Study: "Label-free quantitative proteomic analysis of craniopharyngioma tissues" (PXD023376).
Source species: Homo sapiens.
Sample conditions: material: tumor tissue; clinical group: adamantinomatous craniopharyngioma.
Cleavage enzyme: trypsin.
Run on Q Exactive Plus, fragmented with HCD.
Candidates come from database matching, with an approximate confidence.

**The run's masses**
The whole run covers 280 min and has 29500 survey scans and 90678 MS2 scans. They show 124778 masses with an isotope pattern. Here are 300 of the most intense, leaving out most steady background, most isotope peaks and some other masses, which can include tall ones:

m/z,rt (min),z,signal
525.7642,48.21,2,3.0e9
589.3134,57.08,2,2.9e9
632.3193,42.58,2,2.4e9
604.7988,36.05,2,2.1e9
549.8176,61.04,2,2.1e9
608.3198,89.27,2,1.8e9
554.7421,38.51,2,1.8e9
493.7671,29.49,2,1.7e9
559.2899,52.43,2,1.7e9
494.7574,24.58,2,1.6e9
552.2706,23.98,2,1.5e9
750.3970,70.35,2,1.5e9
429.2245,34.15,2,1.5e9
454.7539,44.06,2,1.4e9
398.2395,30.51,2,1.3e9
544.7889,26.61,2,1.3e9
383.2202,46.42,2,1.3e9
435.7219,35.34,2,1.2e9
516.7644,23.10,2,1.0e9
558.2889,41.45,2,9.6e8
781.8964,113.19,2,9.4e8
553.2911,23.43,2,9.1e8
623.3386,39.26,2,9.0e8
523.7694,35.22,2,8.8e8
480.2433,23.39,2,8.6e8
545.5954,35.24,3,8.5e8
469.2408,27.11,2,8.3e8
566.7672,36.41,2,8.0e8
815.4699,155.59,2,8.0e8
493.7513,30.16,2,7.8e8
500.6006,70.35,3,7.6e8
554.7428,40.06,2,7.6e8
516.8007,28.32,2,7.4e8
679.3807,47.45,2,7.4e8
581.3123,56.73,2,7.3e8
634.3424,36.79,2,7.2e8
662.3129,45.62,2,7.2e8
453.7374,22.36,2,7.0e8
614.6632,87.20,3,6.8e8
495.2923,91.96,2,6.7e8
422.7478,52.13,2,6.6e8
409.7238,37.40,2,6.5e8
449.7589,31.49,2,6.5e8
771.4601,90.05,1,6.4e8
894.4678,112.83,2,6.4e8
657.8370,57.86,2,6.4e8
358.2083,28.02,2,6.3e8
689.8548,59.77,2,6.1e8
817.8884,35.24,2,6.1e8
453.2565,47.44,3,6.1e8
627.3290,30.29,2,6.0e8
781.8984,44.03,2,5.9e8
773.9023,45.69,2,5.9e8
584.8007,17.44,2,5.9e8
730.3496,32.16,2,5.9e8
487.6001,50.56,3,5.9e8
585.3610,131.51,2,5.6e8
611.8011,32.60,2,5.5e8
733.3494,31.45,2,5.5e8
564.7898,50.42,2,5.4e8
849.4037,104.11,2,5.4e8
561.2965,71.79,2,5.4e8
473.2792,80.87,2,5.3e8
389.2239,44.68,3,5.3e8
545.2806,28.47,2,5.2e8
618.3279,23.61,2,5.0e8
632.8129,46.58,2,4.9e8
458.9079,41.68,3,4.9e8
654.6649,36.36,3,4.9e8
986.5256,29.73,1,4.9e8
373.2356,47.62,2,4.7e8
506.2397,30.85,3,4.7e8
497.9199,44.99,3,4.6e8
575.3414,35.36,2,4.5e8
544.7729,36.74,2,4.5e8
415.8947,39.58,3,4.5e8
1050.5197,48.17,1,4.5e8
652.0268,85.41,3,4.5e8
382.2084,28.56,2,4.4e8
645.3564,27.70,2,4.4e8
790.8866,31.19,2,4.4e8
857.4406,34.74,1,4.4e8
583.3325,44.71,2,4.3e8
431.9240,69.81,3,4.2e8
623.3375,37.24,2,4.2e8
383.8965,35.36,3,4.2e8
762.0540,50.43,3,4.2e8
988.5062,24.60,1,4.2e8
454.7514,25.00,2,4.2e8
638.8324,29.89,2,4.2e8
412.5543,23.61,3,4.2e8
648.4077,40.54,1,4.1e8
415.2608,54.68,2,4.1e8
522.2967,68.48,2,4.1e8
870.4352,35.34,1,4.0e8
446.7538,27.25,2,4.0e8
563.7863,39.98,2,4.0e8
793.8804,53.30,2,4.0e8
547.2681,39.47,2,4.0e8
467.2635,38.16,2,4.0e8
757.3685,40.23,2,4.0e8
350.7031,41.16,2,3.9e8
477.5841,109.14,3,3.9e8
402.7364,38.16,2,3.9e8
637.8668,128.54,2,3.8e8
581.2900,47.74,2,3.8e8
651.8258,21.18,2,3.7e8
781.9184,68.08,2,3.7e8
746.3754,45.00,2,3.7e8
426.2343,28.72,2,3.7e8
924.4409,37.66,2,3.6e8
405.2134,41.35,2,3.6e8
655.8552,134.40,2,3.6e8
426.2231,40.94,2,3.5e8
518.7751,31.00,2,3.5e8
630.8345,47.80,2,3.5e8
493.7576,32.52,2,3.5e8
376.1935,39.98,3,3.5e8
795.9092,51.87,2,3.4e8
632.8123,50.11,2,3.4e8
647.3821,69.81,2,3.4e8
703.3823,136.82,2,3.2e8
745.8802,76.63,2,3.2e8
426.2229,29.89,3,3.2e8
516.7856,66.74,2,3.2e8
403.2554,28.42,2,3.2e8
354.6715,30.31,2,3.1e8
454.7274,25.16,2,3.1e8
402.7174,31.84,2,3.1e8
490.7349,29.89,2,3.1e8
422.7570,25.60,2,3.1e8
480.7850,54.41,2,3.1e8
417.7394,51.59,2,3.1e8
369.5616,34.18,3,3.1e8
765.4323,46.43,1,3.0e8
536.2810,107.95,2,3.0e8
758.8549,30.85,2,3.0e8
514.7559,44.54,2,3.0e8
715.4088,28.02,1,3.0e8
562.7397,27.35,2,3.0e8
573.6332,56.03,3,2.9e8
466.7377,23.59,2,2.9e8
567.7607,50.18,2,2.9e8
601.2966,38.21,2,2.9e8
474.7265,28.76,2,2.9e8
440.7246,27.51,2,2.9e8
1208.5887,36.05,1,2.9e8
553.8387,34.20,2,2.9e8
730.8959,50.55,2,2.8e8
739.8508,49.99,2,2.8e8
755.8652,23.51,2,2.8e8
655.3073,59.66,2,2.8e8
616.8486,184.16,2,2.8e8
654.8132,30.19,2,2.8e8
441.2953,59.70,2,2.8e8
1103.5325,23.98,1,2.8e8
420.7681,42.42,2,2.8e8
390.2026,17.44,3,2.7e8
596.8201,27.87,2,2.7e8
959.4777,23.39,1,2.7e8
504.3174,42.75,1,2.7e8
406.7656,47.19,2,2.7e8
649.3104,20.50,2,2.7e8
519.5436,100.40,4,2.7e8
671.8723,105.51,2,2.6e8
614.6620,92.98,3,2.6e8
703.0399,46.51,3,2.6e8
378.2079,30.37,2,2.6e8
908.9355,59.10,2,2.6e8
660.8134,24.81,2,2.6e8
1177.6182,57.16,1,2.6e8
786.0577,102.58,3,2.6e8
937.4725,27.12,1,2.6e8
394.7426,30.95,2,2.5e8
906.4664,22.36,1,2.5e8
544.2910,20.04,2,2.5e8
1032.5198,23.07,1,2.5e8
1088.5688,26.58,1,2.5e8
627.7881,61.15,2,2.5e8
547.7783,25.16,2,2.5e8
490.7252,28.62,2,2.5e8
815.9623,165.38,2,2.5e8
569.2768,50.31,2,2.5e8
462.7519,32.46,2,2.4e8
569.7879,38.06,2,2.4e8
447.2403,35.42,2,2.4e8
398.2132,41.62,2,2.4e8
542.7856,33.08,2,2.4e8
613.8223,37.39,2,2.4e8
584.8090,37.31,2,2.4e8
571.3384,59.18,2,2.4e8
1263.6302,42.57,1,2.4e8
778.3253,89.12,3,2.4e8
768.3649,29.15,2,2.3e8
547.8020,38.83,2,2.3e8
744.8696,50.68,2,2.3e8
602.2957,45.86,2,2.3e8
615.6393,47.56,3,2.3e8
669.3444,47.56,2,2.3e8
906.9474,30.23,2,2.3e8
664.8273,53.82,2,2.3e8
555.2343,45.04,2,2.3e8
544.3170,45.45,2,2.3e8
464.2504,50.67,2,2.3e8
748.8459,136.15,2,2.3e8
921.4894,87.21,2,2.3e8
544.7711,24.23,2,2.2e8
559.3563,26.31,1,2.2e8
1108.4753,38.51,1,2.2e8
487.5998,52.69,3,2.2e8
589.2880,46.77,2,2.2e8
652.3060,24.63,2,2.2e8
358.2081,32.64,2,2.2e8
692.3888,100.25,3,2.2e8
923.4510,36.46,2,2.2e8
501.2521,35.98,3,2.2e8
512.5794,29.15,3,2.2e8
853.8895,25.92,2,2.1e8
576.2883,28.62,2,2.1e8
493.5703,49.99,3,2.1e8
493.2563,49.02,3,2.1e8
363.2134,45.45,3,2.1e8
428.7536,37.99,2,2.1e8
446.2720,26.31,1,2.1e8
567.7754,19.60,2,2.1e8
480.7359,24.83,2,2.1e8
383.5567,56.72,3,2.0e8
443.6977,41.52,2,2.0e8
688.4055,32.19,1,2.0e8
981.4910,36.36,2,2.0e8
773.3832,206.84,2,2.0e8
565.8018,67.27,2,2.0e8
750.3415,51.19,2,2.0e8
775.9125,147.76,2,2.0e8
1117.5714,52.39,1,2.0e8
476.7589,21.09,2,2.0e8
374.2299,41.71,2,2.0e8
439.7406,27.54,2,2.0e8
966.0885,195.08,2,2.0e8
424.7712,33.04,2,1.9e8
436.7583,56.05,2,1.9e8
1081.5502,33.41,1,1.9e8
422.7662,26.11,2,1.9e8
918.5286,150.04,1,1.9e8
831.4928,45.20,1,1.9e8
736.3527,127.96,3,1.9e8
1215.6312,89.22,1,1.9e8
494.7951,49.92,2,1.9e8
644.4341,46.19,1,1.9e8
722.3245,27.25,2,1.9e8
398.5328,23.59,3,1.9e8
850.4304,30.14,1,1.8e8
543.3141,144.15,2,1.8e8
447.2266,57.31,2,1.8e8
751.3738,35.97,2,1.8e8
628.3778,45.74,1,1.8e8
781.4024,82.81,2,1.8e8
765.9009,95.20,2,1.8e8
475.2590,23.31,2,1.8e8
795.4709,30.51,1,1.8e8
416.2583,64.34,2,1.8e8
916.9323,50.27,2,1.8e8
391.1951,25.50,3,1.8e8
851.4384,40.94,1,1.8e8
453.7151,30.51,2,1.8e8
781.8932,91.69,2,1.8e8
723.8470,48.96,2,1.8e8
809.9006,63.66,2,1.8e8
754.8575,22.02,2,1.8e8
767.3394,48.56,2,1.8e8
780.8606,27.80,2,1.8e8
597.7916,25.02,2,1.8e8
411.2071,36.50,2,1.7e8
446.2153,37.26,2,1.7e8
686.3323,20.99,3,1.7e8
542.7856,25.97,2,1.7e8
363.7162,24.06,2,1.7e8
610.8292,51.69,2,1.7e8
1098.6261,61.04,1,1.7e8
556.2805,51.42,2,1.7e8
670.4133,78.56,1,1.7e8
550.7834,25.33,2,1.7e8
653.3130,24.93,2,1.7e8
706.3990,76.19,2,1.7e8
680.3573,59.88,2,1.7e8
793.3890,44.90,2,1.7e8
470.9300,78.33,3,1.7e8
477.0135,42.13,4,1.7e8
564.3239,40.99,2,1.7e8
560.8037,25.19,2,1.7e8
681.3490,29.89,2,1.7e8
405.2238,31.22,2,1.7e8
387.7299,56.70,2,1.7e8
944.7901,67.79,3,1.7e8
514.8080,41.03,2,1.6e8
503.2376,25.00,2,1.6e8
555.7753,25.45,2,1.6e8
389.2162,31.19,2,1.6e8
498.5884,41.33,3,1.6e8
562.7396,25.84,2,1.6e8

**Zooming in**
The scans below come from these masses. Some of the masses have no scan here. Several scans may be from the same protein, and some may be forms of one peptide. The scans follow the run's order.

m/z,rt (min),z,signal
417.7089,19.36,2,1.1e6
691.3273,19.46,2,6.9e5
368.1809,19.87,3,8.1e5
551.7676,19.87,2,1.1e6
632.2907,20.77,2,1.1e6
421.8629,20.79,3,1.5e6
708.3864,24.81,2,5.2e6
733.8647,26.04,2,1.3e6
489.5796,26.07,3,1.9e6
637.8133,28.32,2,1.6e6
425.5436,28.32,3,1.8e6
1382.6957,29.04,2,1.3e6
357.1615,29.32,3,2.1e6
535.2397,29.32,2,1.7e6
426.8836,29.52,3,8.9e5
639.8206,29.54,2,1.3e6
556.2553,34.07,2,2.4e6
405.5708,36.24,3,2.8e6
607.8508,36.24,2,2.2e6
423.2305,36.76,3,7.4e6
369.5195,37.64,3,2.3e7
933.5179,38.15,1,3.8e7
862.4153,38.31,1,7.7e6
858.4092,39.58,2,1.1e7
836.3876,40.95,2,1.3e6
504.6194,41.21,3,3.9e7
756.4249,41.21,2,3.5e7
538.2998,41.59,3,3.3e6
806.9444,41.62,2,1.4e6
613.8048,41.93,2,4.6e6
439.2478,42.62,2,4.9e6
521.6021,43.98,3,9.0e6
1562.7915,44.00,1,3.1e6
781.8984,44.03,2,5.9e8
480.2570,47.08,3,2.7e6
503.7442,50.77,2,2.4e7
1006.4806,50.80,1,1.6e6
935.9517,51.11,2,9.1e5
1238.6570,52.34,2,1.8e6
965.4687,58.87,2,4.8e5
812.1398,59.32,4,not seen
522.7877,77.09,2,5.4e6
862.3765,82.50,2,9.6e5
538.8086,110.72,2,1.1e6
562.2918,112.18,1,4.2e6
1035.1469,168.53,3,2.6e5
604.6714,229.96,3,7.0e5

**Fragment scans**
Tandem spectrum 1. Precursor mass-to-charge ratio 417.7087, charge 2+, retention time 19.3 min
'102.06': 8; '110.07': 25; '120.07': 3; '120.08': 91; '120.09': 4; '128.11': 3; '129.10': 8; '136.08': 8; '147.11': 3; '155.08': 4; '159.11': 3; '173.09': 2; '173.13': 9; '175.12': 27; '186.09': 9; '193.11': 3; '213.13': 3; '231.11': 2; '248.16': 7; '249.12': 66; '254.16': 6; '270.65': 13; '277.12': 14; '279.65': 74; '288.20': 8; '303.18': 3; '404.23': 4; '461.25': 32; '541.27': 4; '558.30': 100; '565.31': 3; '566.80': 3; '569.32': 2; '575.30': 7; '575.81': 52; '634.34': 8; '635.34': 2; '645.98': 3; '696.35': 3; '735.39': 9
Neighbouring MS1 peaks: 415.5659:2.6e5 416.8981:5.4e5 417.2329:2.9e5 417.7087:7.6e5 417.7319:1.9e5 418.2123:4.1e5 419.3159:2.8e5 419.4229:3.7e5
Assignment: FEPGTQR (confidence 0.99)
Source protein: MOB kinase activator 3A (MOB3A, Q96BX8) (or a close relative)
Ion assignments: immonium E (102.06), immonium F (120.08), int(PG) (155.08), y1 (175.12), a2 (249.12), y5-H2O(2+) (270.65), b2 (277.12), y5(2+) (279.65), y2 (303.18), y3 (404.23), y4 (461.25), y5-NH3 (541.27), y5 (558.30)

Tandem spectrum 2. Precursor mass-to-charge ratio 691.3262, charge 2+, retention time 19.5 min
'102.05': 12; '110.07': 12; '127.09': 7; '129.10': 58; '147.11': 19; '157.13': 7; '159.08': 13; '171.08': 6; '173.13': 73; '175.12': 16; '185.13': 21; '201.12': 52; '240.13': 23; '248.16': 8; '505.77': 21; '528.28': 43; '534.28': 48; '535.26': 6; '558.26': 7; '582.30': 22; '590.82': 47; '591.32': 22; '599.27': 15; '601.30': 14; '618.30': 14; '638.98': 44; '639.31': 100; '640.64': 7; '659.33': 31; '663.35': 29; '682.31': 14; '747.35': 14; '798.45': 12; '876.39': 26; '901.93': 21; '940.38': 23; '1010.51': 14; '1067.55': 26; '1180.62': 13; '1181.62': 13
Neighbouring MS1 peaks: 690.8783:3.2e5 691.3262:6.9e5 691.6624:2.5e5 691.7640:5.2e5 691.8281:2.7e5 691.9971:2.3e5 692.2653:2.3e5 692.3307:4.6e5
Assignment: LAEKEETGM(ox)AMR (confidence 0.50) or LAEKEETGMAM(ox)R (confidence 0.40)
Source protein: Protein-glutamine gamma-glutamyltransferase 2 (TGM2, P21980)
Ion assignments under the best match: immonium E (102.05), a2 (157.13), y1 (175.12), b2 (185.13), y10(2+) (599.27), y6-CH4SO (618.30), prec-CH4SO(2+) (659.33), y6 (682.31), y7-CH4SO (747.35), y8-CH4SO (876.39), y8 (940.38)

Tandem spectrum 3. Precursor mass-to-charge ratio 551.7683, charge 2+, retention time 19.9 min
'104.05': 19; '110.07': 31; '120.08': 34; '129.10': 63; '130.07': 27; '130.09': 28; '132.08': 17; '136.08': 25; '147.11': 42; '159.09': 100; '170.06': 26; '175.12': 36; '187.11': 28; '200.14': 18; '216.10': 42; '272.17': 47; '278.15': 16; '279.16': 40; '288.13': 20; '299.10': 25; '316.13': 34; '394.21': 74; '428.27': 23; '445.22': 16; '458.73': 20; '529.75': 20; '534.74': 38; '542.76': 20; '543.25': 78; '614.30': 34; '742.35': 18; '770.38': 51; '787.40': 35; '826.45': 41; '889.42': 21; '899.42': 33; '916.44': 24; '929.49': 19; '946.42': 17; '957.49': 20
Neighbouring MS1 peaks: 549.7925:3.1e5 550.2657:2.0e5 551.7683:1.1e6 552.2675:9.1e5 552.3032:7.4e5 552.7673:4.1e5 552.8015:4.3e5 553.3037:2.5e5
Assignment: WETEERPR (confidence 0.99)
Source protein: Peroxiredoxin-4 (PRDX4, Q13162)
Ion assignments: immonium W (159.09), y1 (175.12), y2 (272.17), y4(2+) (279.16), a2 (288.13), b2 (316.13), y6(2+) (394.21), y3 (428.27), y7(2+) (458.73), prec-H2O(2+) (542.76), prec-NH3(2+) (543.25), y6-NH3 (770.38), y6 (787.40), y7-NH3 (899.42), y7 (916.44)

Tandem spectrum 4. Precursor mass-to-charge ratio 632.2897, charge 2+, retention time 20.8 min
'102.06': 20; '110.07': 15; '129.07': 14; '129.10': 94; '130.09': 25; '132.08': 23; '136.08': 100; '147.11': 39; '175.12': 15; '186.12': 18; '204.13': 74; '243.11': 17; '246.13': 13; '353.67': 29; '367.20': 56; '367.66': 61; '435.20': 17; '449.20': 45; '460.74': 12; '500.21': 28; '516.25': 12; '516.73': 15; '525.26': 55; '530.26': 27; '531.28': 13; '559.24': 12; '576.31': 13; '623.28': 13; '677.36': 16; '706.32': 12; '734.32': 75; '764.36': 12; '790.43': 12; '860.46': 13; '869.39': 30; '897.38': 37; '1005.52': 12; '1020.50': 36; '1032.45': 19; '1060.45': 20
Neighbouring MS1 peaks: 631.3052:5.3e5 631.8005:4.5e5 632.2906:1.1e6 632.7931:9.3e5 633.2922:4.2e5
Assignment: (ac)-GDERPHYYGK (confidence 0.99)
Source protein: Choline transporter-like protein 2 (SLC44A2, Q8IWA5)
Ion assignments: immonium E (102.06), immonium H (110.07), y1-H2O (129.10), y1-NH3 (130.09), immonium Y (136.08), y1 (147.11), y2-H2O (186.12), y2 (204.13), y3 (367.20), b6(2+) (367.66), b7(2+) (449.20), y7(2+) (460.74), b4 (500.21), y8-H2O(2+) (516.25), y8(2+) (525.26), y4 (530.26), b9(2+) (559.24), prec-H2O(2+) (623.28), b6 (734.32), a7 (869.39), b7 (897.38), a8 (1032.45), b8 (1060.45)

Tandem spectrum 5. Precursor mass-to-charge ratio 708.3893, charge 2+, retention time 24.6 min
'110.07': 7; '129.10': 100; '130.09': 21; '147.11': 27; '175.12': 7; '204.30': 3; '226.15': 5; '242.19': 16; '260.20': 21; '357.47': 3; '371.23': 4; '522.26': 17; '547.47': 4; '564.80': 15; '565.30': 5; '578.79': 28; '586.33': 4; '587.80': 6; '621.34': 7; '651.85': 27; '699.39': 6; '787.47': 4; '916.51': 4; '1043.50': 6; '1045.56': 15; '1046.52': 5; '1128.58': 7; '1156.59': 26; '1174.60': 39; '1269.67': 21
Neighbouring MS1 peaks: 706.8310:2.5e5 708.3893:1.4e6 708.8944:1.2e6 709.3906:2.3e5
Assignment: LKEEEEREIIK (confidence 0.99)
Source protein: Ras association domain-containing protein 4 (RASSF4, Q9H2L5)
Ion assignments: y1-H2O (129.10), y1-NH3 (130.09), y1 (147.11), b2 (242.19), y2 (260.20), b3 (371.23), b8(2+) (522.26), b9(2+) (578.79), y9(2+) (587.80), y10(2+) (651.85), prec-H2O(2+) (699.39), y6 (787.47), y7 (916.51), b8 (1043.50), y8 (1045.56), b9 (1156.59), y9 (1174.60), b10 (1269.67)

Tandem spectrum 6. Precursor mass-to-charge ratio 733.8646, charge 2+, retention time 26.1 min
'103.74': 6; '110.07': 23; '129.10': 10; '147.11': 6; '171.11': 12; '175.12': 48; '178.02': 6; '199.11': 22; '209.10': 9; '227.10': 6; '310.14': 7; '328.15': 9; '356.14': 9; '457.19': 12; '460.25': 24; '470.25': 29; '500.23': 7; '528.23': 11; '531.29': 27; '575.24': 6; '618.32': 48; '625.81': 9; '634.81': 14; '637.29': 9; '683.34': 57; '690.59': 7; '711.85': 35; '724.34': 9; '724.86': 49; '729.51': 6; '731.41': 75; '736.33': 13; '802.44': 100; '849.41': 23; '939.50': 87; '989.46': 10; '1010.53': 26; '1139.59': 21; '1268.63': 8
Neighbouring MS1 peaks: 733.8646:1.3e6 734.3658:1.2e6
Assignment: TPEEAHALSAPTSR (confidence 0.99)
Source protein: Multidrug and toxin extrusion protein 2 (SLC47A2, Q86VL8)
Ion assignments: immonium H (110.07), a2 (171.11), y1 (175.12), b2 (199.11), int(AH) (209.10), int(PE) (227.10), b3-H2O (310.14), b3 (328.15), int(PEE) (356.14), b4 (457.19), y4 (460.25), y9(2+) (470.25), b5 (528.23), y5 (531.29), y6 (618.32), y12-H2O(2+) (625.81), y12(2+) (634.81), y13(2+) (683.34), prec-H2O(2+) (724.86), y7 (731.41), b7 (736.33), y8 (802.44), b8 (849.41), y9 (939.50), b10-H2O (989.46), y10 (1010.53), y11 (1139.59), y12 (1268.63)

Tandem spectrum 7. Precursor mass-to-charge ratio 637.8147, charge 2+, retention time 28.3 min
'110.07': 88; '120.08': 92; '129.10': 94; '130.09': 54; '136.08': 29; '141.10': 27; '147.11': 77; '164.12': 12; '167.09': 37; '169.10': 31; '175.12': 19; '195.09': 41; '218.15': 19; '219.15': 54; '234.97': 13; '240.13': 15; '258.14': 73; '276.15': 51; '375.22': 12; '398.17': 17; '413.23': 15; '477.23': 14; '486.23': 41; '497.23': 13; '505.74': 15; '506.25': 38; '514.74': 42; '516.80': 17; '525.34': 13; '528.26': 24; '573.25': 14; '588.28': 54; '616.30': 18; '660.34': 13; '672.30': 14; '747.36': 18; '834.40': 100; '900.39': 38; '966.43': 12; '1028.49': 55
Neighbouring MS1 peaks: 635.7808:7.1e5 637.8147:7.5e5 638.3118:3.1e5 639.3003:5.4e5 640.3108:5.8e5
Assignment: VFGHSSGPMVEK (confidence 0.99)
Source protein: FUN14 domain-containing protein 1 (FUNDC1, Q8IVP5)
Ion assignments: immonium H (110.07), immonium F (120.08), y1-H2O (129.10), y1-NH3 (130.09), y1 (147.11), int(GH-CO) (167.09), int(GH) (195.09), a2 (219.15), y2-H2O (258.14), y2 (276.15), y3 (375.22), y9-H2O(2+) (477.23), y9(2+) (486.23), y10-H2O(2+) (505.74), y10(2+) (514.74), b5 (528.26), y11(2+) (588.28), y6 (660.34), b7 (672.30), y7 (747.36), y8 (834.40), b9 (900.39), y10 (1028.49)

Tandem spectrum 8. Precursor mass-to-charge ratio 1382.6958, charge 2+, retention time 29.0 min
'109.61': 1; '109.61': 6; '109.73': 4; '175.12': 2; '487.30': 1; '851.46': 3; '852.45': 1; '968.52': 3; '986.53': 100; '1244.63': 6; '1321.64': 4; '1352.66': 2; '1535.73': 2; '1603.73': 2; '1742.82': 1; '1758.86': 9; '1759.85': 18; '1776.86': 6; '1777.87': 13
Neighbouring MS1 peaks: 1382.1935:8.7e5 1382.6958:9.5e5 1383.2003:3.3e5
Assignment: AKSDQLLSSNENFTNKVNENELLR picked at isotope +1 (confidence 0.50)
Source protein: Thyroid receptor-interacting protein 11 (TRIP11, Q15643), if the peptide is right
Ion assignments: y1 (175.12), y8-H2O (968.52), y8 (986.53), b14 (1535.73), b16-H2O (1759.85), b16 (1777.87)

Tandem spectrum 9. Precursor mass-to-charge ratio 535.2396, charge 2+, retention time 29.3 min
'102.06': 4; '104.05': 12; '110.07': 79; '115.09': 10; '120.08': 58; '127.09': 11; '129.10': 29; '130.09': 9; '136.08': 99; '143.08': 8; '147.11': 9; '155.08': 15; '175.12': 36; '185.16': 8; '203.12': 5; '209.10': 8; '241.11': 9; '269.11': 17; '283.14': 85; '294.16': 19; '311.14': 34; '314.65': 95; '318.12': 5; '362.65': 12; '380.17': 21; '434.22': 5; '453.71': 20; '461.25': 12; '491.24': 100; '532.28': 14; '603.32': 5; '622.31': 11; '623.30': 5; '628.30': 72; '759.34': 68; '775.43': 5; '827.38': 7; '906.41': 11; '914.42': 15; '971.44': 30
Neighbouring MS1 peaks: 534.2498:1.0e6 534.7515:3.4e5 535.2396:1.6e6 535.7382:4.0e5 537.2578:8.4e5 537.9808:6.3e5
Assignment: YFMHGVC(cam)R (confidence 0.99)
Source protein: E3 ubiquitin-protein ligase makorin-2 (MKRN2, Q9H000)
Ion assignments: immonium M (104.05), immonium H (110.07), immonium F (120.08), immonium Y (136.08), y1 (175.12), int(MH-CO) (241.11), int(MH) (269.11), a2 (283.14), int(HGV) (294.16), b2 (311.14), y5(2+) (314.65), y2-NH3 (318.12), y6(2+) (380.17), y3 (434.22), y7(2+) (453.71), y4 (491.24), y5 (628.30), y6 (759.34), y7 (906.41)

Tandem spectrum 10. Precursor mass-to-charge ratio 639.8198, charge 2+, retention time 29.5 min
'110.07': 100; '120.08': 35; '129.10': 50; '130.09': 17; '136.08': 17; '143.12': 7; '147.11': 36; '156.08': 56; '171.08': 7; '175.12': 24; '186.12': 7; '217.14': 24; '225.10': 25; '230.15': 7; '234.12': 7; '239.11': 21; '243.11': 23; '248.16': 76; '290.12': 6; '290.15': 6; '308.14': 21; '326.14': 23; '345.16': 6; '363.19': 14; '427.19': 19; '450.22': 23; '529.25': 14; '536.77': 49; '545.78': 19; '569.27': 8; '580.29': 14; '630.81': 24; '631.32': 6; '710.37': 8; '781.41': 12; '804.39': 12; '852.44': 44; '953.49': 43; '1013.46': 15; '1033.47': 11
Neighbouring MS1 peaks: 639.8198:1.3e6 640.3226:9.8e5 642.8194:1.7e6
Assignment: TSHTAAFLSDTK (confidence 0.99)
Source protein: Isoform 3 of Myomegalin (PDE4DIP, Q5VU43-3) (or a close relative)
Ion assignments: immonium H (110.07), immonium F (120.08), y1-H2O (129.10), y1-NH3 (130.09), y1 (147.11), b2-H2O (171.08), int(SH) (225.10), y2-H2O (230.15), int(HT) (239.11), y2 (248.16), int(AAF) (290.15), b3-H2O (308.14), b3 (326.14), y3 (363.19), b4 (427.19), y4 (450.22), y10-H2O(2+) (536.77), y10(2+) (545.78), b6 (569.27), y11-H2O(2+) (580.29), prec-H2O(2+) (630.81), y6 (710.37), y7 (781.41), y8 (852.44), y9 (953.49), b10-H2O (1013.46)

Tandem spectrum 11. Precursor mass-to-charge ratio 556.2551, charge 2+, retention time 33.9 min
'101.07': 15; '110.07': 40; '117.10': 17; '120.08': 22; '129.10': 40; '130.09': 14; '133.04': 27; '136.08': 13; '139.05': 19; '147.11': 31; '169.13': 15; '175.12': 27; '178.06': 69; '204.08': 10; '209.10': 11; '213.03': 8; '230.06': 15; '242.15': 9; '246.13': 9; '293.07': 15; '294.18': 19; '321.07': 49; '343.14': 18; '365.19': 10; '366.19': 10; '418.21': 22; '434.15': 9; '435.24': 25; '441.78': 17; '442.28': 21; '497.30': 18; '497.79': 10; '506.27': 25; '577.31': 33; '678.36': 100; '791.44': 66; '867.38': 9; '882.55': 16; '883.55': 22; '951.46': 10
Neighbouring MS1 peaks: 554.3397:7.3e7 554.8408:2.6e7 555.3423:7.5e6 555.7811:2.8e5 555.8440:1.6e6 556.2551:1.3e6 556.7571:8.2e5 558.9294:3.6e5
Assignment: C(cam)C(cam)ITAAPYR (confidence 0.99)
Source protein: Keratin, type II cuticular Hb6 (KRT86, O43790) (or a close relative)
Ion assignments: a1 (133.04), immonium Y (136.08), y1 (175.12), a2 (293.07), b2 (321.07), y3-NH3 (418.21), b3 (434.15), y3 (435.24), y4 (506.27), y5 (577.31), y6 (678.36), y7 (791.44)

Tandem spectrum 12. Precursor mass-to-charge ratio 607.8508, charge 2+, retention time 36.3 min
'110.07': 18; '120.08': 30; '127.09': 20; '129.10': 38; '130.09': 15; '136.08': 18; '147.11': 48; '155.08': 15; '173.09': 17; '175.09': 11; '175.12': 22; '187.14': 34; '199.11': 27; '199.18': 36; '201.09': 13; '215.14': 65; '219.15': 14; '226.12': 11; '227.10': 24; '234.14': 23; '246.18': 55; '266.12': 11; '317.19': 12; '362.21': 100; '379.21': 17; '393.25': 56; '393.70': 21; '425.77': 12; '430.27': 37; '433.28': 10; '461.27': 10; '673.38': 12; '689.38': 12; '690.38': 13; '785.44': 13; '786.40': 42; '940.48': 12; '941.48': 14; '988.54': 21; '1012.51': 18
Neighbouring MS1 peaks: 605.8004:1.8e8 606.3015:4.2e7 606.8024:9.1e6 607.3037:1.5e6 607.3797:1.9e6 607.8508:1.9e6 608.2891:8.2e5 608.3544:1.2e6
Assignment: LIDTVKDPVSK (confidence 0.99)
Source protein: Casein kinase II subunit alpha' (CSNK2A2, P19784)
Ion assignments: y1-H2O (129.10), y1-NH3 (130.09), y1 (147.11), a2 (199.18), y2 (234.14), y4 (430.27), y6 (673.38), b7 (785.44)

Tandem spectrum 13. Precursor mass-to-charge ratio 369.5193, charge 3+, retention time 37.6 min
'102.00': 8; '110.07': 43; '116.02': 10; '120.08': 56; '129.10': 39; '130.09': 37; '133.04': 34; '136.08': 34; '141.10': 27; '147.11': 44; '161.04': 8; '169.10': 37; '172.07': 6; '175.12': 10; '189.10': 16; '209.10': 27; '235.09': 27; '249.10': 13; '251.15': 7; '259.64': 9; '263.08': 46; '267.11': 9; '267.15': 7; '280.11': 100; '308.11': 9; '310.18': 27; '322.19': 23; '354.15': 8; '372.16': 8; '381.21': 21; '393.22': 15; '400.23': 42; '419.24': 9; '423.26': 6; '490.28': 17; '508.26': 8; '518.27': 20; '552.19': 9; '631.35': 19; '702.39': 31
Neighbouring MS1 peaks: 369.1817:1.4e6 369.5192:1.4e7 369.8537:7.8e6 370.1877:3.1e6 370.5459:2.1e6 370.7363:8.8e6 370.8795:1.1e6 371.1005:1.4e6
Assignment: C(cam)FPAIHAYK (confidence 0.99)
Source protein: Choline transporter-like protein 2 (SLC44A2, Q8IWA5)
Ion assignments: immonium H (110.07), immonium F (120.08), y1-H2O (129.10), y1-NH3 (130.09), a1 (133.04), immonium Y (136.08), int(PA-CO) (141.10), y1 (147.11), int(PA) (169.10), int(HA) (209.10), int(IH) (251.15), y4(2+) (259.64), y7(3+) (267.15), a2 (280.11), b2 (308.11), y2 (310.18), int(AIH) (322.19), int(HAY) (372.16), y3 (381.21), int(AIHA) (393.22), y7(2+) (400.23), int(PAIH) (419.24), int(PAIHA) (490.28), y4 (518.27), y5 (631.35), y6 (702.39)

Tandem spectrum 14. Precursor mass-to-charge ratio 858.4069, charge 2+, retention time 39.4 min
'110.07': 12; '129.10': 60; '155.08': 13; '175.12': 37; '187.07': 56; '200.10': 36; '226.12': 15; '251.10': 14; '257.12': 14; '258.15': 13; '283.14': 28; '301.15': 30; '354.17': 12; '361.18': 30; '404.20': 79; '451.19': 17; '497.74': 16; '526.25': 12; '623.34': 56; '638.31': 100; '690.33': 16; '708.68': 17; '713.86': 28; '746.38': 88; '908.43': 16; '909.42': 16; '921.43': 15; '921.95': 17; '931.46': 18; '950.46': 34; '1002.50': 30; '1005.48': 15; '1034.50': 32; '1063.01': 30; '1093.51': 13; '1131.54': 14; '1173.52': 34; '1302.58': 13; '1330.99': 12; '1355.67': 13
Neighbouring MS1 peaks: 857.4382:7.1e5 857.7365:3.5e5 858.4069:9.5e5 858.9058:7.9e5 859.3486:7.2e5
Assignment: AQTLETYGVDPHPC(cam)K (confidence 0.99)
Source protein: FERM domain-containing protein 5 (FRMD5, Q7Z6J6)
Ion assignments: immonium H (110.07), y1-H2O (129.10), b2 (200.10), b3-H2O (283.14), b3 (301.15), y3 (404.20), b5-NH3 (526.25), y5 (638.31), y8 (909.42), y11 (1302.58)

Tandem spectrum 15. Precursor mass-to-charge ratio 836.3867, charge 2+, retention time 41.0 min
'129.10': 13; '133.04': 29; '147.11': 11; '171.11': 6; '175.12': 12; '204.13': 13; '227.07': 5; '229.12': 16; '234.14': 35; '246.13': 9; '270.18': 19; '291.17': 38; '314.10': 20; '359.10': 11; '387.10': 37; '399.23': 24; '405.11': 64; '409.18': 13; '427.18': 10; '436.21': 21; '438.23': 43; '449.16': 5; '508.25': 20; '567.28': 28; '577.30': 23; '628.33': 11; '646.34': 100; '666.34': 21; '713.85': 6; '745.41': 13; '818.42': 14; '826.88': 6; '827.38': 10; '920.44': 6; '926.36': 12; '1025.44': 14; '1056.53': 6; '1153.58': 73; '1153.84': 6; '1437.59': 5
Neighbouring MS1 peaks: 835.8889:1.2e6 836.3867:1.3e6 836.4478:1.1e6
Assignment: EDC(cam)LPSSHVPISDSK picked at isotope +1 (confidence 0.99)
Source protein: Ras association domain-containing protein 4 (RASSF4, Q9H2L5)
Ion assignments: y1-H2O (129.10), immonium C(cam) (133.04), y1 (147.11), b2-H2O (227.07), y2 (234.14), b3-H2O (387.10), b3 (405.11), y4 (436.21), y11(2+) (577.30), y6-H2O (628.33), y6 (646.34), y13(2+) (713.85), y7 (745.41), prec-H2O(2+) (826.88), prec-NH3(2+) (827.38), b8 (926.36), b9 (1025.44), y10 (1056.53), y11 (1153.58)

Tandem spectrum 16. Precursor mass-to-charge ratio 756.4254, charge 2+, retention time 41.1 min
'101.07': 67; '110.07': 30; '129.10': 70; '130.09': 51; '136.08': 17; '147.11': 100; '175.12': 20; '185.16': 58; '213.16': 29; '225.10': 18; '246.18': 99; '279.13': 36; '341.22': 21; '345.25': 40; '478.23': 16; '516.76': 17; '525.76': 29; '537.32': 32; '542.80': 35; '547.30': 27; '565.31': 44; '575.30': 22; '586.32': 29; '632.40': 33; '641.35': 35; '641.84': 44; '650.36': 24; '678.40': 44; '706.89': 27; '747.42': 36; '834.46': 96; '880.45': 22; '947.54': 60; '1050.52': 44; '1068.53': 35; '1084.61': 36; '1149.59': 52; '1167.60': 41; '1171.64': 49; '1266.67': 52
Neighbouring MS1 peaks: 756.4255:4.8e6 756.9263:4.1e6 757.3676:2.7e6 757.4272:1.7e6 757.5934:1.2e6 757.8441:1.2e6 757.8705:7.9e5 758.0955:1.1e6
Assignment: VLQSHISDTSVVVK (confidence 0.99)
Source protein: Keratin, type II cuticular Hb6 (KRT86, O43790) (or a close relative)
Ion assignments: immonium Q (101.07), immonium H (110.07), y1-H2O (129.10), y1-NH3 (130.09), y1 (147.11), a2 (185.16), b2 (213.16), int(SH) (225.10), y2 (246.18), b3 (341.22), y3 (345.25), b10-H2O(2+) (525.76), a5 (537.32), y10(2+) (542.80), b5-H2O (547.30), b5 (565.31), b11-H2O(2+) (575.30), y11(2+) (586.32), y6 (632.40), y12-H2O(2+) (641.35), y12-NH3(2+) (641.84), y12(2+) (650.36), b6 (678.40), y13(2+) (706.89), y7 (747.42), y8 (834.46), b8 (880.45), y9 (947.54), b10-H2O (1050.52), b10 (1068.53), y10 (1084.61), b11-H2O (1149.59), b11 (1167.60), y11 (1171.64), b12 (1266.67)

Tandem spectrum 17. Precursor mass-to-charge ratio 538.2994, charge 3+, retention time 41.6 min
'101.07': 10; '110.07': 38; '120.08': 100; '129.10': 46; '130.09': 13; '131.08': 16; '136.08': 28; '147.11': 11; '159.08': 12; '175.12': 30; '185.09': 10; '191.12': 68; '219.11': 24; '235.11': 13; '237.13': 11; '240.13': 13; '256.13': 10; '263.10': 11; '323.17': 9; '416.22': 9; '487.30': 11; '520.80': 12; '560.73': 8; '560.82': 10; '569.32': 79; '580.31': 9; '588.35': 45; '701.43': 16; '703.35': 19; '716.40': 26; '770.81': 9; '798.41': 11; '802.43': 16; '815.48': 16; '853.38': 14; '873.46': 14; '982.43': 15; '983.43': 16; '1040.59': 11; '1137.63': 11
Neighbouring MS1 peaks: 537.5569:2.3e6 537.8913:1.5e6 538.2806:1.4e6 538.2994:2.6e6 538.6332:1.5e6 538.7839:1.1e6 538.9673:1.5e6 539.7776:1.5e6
Assignment: AFEKPPQVQTQALR (confidence 0.99)
Source protein: Isoform 3 of Myomegalin (PDE4DIP, Q5VU43-3) (or a close relative)
Ion assignments: immonium Q (101.07), immonium F (120.08), y1 (175.12), a2 (191.12), b2 (219.11), int(PPQ) (323.17), y4 (487.30), y9(2+) (520.80), y10(2+) (569.32), y5 (588.35), y6 (716.40), b7 (798.41), y7 (815.48), y9 (1040.59), y10 (1137.63)

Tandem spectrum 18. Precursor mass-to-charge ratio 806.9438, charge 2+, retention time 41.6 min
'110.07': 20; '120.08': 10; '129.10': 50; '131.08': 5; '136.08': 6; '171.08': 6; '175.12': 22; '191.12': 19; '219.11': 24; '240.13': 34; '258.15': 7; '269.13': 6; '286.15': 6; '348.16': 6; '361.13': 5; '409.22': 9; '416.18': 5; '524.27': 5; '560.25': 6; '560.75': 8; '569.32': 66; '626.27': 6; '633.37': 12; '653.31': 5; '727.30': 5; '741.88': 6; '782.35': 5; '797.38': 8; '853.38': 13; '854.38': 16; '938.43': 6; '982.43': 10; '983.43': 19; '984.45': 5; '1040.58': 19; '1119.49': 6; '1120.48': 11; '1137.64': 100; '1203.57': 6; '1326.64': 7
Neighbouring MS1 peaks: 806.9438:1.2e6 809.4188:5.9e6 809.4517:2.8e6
The same neutral mass as scan 17, at another charge and at about the same time. The peaks in common include that scan's b2, y1, y9, y10 and y10(2+).
Assignment: AFEKPPQVQTQALR (confidence 0.90)
Source protein: Isoform 3 of Myomegalin (PDE4DIP, Q5VU43-3) (or a close relative)
Ion assignments: immonium F (120.08), y1 (175.12), a2 (191.12), b2 (219.11), int(EK-H2O) (240.13), int(EK) (258.15), b3 (348.16), y10(2+) (569.32), y11(2+) (633.37), y9 (1040.58), y10 (1137.64)

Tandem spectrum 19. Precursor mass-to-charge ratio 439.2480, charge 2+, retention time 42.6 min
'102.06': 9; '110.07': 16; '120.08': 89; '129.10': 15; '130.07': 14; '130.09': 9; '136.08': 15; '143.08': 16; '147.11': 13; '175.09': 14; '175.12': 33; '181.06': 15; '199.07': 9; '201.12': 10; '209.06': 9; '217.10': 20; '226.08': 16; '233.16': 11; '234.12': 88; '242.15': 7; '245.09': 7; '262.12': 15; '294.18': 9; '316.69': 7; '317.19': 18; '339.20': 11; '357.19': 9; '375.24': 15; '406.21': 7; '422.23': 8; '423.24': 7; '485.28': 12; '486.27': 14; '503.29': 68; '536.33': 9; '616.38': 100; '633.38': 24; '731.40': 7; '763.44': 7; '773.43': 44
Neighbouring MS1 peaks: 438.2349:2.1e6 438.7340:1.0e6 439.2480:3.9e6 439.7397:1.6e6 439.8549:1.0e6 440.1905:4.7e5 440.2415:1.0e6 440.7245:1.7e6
Assignment: NFLQTVR (confidence 0.99)
Source protein: MOB kinase activator 3A (MOB3A, Q96BX8)
Ion assignments: immonium F (120.08), y1 (175.12), int(TV) (201.12), a2 (234.12), int(LQ) (242.15), b2-NH3 (245.09), b2 (262.12), b3-H2O (357.19), y3 (375.24), y4-H2O (485.28), y4-NH3 (486.27), y4 (503.29), y5 (616.38), y6 (763.44)

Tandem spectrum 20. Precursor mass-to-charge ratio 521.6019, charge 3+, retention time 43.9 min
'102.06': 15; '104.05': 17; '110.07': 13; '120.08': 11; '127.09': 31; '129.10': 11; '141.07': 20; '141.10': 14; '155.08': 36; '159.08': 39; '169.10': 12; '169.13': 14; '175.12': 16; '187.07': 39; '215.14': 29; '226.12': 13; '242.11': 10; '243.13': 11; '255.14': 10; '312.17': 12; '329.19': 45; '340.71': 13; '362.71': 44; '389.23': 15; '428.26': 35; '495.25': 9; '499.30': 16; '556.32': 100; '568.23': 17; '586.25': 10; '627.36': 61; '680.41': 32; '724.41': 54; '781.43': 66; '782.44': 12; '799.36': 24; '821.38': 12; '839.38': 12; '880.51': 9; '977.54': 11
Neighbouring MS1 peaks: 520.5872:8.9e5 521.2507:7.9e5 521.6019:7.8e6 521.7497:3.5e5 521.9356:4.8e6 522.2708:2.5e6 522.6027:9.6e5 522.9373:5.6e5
Assignment: GETGPSGPVGPAGAVGPR (confidence 0.99)
Source protein: Collagen alpha-2(I) chain (COL1A2, P08123)
Ion assignments: immonium E (102.06), int(GP-CO) (127.09), int(PA-CO) (141.10), int(GP) (155.08), a2 (159.08), int(PA) (169.10), y1 (175.12), b2 (187.07), int(GPA) (226.12), int(GPS) (242.11), y2-NH3 (255.14), y3-NH3 (312.17), y3 (329.19), y8(2+) (362.71), y4 (428.26), int(PSGPVG) (495.25), y5 (499.30), y6 (556.32), b7-H2O (568.23), b7 (586.25), y7 (627.36), y8 (724.41), y9 (781.43), b10-H2O (821.38), b10 (839.38), y10 (880.51), y11 (977.54)

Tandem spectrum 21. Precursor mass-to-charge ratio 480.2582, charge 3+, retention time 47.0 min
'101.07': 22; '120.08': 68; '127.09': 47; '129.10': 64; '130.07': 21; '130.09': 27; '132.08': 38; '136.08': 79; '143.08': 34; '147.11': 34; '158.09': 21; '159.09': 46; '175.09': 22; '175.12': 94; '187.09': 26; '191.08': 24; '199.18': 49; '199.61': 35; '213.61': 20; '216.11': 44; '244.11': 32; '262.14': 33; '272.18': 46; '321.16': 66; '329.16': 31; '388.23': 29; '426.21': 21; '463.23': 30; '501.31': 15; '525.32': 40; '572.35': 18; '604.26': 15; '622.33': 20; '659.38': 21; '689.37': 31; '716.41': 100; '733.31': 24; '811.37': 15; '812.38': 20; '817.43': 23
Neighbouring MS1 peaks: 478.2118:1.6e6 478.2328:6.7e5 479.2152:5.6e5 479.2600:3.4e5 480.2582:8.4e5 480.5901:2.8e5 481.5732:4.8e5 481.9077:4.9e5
Assignment: DRGPPVQSQIWR (confidence 0.99)
Source protein: Isoform 3 of Myomegalin (PDE4DIP, Q5VU43-3) (or a close relative)
Ion assignments: immonium Q (101.07), y1-NH3 (158.09), immonium W (159.09), y1 (175.12), b4(2+) (213.61), b5(2+) (262.14), b3 (329.16), b4 (426.21), b6 (622.33), y5 (689.37), y6 (817.43)

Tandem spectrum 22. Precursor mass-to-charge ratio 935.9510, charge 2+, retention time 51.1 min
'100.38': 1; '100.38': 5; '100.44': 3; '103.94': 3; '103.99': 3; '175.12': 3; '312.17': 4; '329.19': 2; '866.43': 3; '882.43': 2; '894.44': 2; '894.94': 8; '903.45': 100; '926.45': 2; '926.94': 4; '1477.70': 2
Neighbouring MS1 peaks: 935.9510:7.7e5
Assignment: unassigned

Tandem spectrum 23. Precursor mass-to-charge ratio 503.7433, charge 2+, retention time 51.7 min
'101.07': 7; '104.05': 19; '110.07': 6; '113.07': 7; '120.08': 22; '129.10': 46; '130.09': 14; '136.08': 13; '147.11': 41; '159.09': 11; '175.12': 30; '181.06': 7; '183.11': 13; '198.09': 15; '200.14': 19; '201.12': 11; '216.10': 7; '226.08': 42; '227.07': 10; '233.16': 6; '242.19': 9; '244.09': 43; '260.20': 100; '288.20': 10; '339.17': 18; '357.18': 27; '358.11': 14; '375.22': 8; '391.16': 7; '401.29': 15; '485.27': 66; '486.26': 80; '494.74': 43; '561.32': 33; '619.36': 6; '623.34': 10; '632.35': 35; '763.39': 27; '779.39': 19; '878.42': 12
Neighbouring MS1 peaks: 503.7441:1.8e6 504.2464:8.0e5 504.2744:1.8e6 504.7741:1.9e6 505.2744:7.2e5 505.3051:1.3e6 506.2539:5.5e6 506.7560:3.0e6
Assignment: QDMAC(cam)LIR (confidence 0.99)
Source protein: Keratin, type II cuticular Hb6 (KRT86, O43790) (or a close relative)
Ion assignments: a1 (101.07), immonium M (104.05), y1 (175.12), a2 (216.10), b2-H2O (226.08), b2-NH3 (227.07), b2 (244.09), y2 (288.20), b3-NH3 (358.11), y3 (401.29), prec-H2O(2+) (494.74), y4 (561.32), y5 (632.35), y6 (763.39), y7 (878.42)

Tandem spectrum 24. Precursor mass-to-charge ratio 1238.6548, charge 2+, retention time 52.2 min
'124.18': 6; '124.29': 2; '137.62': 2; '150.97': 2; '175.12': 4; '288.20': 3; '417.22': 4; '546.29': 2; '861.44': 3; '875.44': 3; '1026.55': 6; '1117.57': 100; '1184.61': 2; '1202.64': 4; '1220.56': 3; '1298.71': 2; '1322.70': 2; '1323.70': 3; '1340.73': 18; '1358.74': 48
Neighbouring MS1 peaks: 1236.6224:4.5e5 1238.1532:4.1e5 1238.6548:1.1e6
Assignment: no reliable match

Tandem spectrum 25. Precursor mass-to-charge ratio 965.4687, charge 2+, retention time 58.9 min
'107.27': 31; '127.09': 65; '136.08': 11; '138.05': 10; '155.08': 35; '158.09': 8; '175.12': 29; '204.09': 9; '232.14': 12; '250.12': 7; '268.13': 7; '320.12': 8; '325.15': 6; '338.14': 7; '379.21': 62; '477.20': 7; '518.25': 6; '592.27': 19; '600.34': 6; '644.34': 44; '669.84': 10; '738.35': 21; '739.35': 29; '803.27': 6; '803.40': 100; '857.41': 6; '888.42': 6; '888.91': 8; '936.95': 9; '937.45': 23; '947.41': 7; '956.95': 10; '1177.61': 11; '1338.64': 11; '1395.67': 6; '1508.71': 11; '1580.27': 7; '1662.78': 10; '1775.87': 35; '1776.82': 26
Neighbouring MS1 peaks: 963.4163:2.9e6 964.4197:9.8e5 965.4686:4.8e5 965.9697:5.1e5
Assignment: GPP(ox)GPP(ox)GPP(ox)GEQGLP(ox)GLEGR (confidence 0.70)
Source protein: Collagen alpha-3(V) chain (COL5A3, P25940), if the peptide is right
Ion assignments: a2 (127.09), b2 (155.08), y1-NH3 (158.09), y1 (175.12), y2 (232.14), b3-H2O (250.12), b3 (268.13), b4 (325.15), b7 (592.27), y6 (644.34), y13(2+) (669.84), y16(2+) (803.40), y18(2+) (888.42), y19(2+) (936.95), prec-NH3(2+) (956.95), y13 (1338.64), y14 (1395.67), y15 (1508.71), y17 (1662.78), y18 (1775.87)

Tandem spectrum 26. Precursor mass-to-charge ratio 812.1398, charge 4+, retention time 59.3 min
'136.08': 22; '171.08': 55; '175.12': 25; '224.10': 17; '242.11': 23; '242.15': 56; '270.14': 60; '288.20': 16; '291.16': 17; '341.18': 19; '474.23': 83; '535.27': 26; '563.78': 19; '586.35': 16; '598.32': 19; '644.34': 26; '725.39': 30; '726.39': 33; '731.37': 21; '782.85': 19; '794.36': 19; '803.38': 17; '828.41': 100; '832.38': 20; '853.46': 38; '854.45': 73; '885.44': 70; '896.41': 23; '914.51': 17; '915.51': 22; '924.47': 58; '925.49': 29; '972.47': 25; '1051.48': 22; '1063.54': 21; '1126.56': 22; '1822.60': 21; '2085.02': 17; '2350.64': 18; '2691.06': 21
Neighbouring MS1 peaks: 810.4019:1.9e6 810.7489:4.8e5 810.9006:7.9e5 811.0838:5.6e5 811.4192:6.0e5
Assignment: GPSGP(ox)P(ox)GP(ox)DGNKGEP(ox)GVVGAVGTAGPSGPSGLP(ox)GER (confidence 0.25) or GP(ox)SGP(ox)P(ox)GPDGNKGEP(ox)GVVGAVGTAGPSGPSGLP(ox)GER (confidence 0.05) or GP(ox)SGPP(ox)GP(ox)DGNKGEP(ox)GVVGAVGTAGPSGPSGLP(ox)GER (confidence 0.05)
Source protein: Collagen alpha-2(I) chain (COL1A2, P08123), if the peptide is right
Ion assignments under the best match: int(GP(ox)) (171.08), y1 (175.12), b3-H2O (224.10), b3 (242.11), int(P(ox)GV) (270.14), int(GLP(ox)G) (341.18), y4 (474.23), y11(2+) (535.27), y12(2+) (563.78), y6 (644.34), y7 (731.37), b17(2+) (782.85), y8 (828.41), b18(2+) (832.38), y9 (885.44), b20(2+) (896.41), y10 (972.47), b24-H2O(2+) (1051.48), y12 (1126.56)

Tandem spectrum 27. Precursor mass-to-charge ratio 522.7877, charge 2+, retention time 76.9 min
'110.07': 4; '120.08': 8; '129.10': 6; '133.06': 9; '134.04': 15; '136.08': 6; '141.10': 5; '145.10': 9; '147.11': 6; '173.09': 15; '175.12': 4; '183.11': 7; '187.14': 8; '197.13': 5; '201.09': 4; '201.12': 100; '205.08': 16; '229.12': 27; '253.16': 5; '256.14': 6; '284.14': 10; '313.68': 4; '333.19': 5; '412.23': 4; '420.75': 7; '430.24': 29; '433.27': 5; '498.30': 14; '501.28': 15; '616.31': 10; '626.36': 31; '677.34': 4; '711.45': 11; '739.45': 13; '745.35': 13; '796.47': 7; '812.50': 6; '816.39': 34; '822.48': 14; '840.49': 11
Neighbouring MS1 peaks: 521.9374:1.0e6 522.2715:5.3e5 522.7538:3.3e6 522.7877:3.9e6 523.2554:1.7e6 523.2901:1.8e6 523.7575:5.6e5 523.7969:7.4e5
Assignment: TAVTELPSAR (confidence 0.90)
Source protein: Zinc finger MYM-type protein 6 (ZMYM6, O95789)
Ion assignments: a2 (145.10), b2 (173.09), y1 (175.12), y3 (333.19), y4-H2O (412.23), y4 (430.24)
Apparently also in the isolation window: DLAEDAPWK, 2+, precursor 522.75. Ions: y1 (147.11), b2 (229.12), y4 (501.28), y5 (616.31), y6 (745.35), y7 (816.39)

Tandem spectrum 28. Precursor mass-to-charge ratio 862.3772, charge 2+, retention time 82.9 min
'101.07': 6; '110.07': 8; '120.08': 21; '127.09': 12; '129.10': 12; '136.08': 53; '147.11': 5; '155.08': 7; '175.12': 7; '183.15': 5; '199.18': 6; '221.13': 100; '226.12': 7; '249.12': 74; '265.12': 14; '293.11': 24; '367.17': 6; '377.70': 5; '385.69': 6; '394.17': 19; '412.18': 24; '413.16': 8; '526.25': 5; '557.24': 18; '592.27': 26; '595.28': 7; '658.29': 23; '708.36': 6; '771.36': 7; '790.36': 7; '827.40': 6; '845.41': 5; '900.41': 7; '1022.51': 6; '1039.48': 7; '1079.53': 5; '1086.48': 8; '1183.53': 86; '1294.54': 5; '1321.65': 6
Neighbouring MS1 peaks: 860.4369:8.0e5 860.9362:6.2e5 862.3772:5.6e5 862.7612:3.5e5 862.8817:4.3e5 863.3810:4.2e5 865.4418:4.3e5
Assignment: TFYEPGEEITYSC(cam)K (confidence 0.99)
Source protein: Beta-2-glycoprotein 1 (APOH, P02749)
Ion assignments: immonium F (120.08), int(PG-CO) (127.09), y1-H2O (129.10), immonium Y (136.08), y1 (147.11), int(PG) (155.08), a2 (221.13), b2 (249.12), int(TY) (265.12), int(YE) (293.11), y3 (394.17), b3 (412.18), int(EPGE) (413.16), int(PGEEI) (526.25), y4 (557.24), y10(2+) (592.27), y5 (658.29), y6 (771.36), y7 (900.41), y9 (1086.48), y10 (1183.53)

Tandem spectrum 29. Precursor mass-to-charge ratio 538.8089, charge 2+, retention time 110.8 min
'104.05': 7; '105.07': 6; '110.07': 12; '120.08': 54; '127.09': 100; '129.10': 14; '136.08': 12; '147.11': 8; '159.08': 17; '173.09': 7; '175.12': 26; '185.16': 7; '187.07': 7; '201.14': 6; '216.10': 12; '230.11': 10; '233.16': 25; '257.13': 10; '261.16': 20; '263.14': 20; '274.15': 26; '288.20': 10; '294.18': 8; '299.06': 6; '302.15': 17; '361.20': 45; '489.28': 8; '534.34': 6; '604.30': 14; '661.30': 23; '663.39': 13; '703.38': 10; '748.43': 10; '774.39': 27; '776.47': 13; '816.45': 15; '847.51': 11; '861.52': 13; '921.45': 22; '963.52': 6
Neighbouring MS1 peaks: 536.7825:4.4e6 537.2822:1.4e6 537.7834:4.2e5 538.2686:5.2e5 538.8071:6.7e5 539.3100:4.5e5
Assignment: IFLVDAVSGR (confidence 0.99)
Source protein: Meckelin (TMEM67, Q5HYA8)
Ion assignments: immonium F (120.08), y1 (175.12), a2 (233.16), b2 (261.16), y3-NH3 (302.15), y5 (489.28), y6 (604.30), y7 (703.38), y8 (816.45), y9 (963.52)

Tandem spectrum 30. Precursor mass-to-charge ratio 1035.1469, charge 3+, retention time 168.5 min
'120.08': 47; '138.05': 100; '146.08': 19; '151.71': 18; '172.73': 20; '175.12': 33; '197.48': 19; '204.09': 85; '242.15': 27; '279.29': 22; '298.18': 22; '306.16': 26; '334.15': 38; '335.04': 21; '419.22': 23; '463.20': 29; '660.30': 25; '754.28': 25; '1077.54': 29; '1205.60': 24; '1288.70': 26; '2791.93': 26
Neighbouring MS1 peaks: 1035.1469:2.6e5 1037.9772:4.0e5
Assignment: no confident match

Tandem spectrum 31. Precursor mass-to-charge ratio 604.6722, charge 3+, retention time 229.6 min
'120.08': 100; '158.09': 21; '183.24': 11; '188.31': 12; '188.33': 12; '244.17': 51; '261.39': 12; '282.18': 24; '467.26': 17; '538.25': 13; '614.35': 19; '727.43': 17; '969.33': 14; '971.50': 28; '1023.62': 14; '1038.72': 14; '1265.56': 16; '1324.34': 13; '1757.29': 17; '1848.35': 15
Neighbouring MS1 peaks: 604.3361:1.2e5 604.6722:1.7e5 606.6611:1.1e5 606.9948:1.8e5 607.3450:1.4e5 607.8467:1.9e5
Assignment: NAPAIIFIDELDAIAPK picked at isotope +1 (confidence 0.90)
Source protein: Transitional endoplasmic reticulum ATPase (VCP, P55072)
Ion assignments: immonium F (120.08), a2 (158.09), y2 (244.17), int(PAI) (282.18), b5 (467.26), y6 (614.35), y7 (727.43), y9 (971.50)

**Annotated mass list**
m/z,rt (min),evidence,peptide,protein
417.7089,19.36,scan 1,FEPGTQR,MOB3A (or a close relative)
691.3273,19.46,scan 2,LAEKEETGM(ox)AMR (site uncertain),TGM2
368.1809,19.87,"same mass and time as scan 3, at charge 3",WETEERPR,PRDX4
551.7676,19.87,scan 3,WETEERPR,PRDX4
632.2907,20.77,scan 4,(ac)-GDERPHYYGK,SLC44A2
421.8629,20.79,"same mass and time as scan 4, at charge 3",(ac)-GDERPHYYGK,SLC44A2
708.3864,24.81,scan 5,LKEEEEREIIK,RASSF4
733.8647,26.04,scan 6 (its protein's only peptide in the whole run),TPEEAHALSAPTSR,SLC47A2 (rests on one peptide)
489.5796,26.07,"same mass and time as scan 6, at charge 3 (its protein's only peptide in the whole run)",TPEEAHALSAPTSR,SLC47A2 (rests on one peptide)
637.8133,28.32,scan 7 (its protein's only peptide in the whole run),VFGHSSGPMVEK,FUNDC1 (rests on one peptide)
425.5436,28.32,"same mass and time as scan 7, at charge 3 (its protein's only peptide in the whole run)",VFGHSSGPMVEK,FUNDC1 (rests on one peptide)
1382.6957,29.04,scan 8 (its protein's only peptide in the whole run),AKSDQLLSSNENFTNKVNENELLR picked at isotope +1 (uncertain),"TRIP11, if the peptide is right (rests on one peptide)"
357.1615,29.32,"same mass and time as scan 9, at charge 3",YFMHGVC(cam)R,MKRN2
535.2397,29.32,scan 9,YFMHGVC(cam)R,MKRN2
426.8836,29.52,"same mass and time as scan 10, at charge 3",TSHTAAFLSDTK,PDE4DIP (or a close relative)
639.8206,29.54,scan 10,TSHTAAFLSDTK,PDE4DIP (or a close relative)
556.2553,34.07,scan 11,C(cam)C(cam)ITAAPYR,KRT86 (or a close relative)
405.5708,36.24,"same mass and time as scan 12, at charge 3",LIDTVKDPVSK,CSNK2A2
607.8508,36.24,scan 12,LIDTVKDPVSK,CSNK2A2
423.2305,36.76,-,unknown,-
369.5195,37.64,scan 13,C(cam)FPAIHAYK,SLC44A2
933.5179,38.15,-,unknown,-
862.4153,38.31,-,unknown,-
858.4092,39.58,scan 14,AQTLETYGVDPHPC(cam)K,FRMD5
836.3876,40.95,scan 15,EDC(cam)LPSSHVPISDSK picked at isotope +1,RASSF4
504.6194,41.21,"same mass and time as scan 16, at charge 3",VLQSHISDTSVVVK,KRT86 (or a close relative)
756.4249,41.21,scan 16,VLQSHISDTSVVVK,KRT86 (or a close relative)
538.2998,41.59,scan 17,AFEKPPQVQTQALR,PDE4DIP (or a close relative)
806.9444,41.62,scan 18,AFEKPPQVQTQALR,PDE4DIP (or a close relative)
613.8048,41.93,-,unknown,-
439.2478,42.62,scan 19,NFLQTVR,MOB3A
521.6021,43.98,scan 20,GETGPSGPVGPAGAVGPR,COL1A2
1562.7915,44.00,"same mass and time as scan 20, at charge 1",GETGPSGPVGPAGAVGPR,COL1A2
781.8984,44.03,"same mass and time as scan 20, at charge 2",GETGPSGPVGPAGAVGPR,COL1A2
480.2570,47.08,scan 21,DRGPPVQSQIWR,PDE4DIP (or a close relative)
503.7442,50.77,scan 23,QDMAC(cam)LIR,KRT86 (or a close relative)
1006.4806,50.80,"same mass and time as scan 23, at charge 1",QDMAC(cam)LIR,KRT86 (or a close relative)
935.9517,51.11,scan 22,unknown,-
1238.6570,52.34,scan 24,unknown,-
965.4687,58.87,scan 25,GPP(ox)GPP(ox)GPP(ox)GEQGLP(ox)GLEGR (uncertain),"COL5A3, if the peptide is right"
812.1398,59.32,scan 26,GPSGP(ox)P(ox)GP(ox)DGNKGEP(ox)GVVGAVGTAGPSGPSGLP(ox)GER (only a guess),"COL1A2, if the peptide is right"
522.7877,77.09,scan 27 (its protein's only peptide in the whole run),TAVTELPSAR,ZMYM6 (rests on one peptide)
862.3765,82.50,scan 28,TFYEPGEEITYSC(cam)K,APOH
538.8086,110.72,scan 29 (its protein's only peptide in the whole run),IFLVDAVSGR,TMEM67 (rests on one peptide)
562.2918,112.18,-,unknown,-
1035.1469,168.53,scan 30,unknown,-
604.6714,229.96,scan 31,NAPAIIFIDELDAIAPK picked at isotope +1,VCP

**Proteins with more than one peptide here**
- Scans 1 and 19: 2 peptides of MOB kinase activator 3A (MOB3A, Q96BX8). These scans cover residues 22-28 and 147-153 of its 217 residues. 1 of the peptides could also come from a close relative.
- Scans 4 and 13: 2 peptides of Choline transporter-like protein 2 (SLC44A2, Q8IWA5). These scans cover residues 2-11 and 172-180 of its 706 residues.
- Scans 5 and 15: 2 peptides of Ras association domain-containing protein 4 (RASSF4, Q9H2L5). These scans cover residues 3-17 and 288-298 of its 321 residues.
- Scans 10, 17, 18 and 21: 3 peptides of Isoform 3 of Myomegalin (PDE4DIP, Q5VU43-3). These scans cover residues 21-44 and 59-72 of its 2240 residues. Each could also come from a close relative.
- Scans 11, 16 and 23: 3 peptides of Keratin, type II cuticular Hb6 (KRT86, O43790). These scans cover residues 25-33, 249-262 and 380-387 of its 486 residues. Each could also come from a close relative.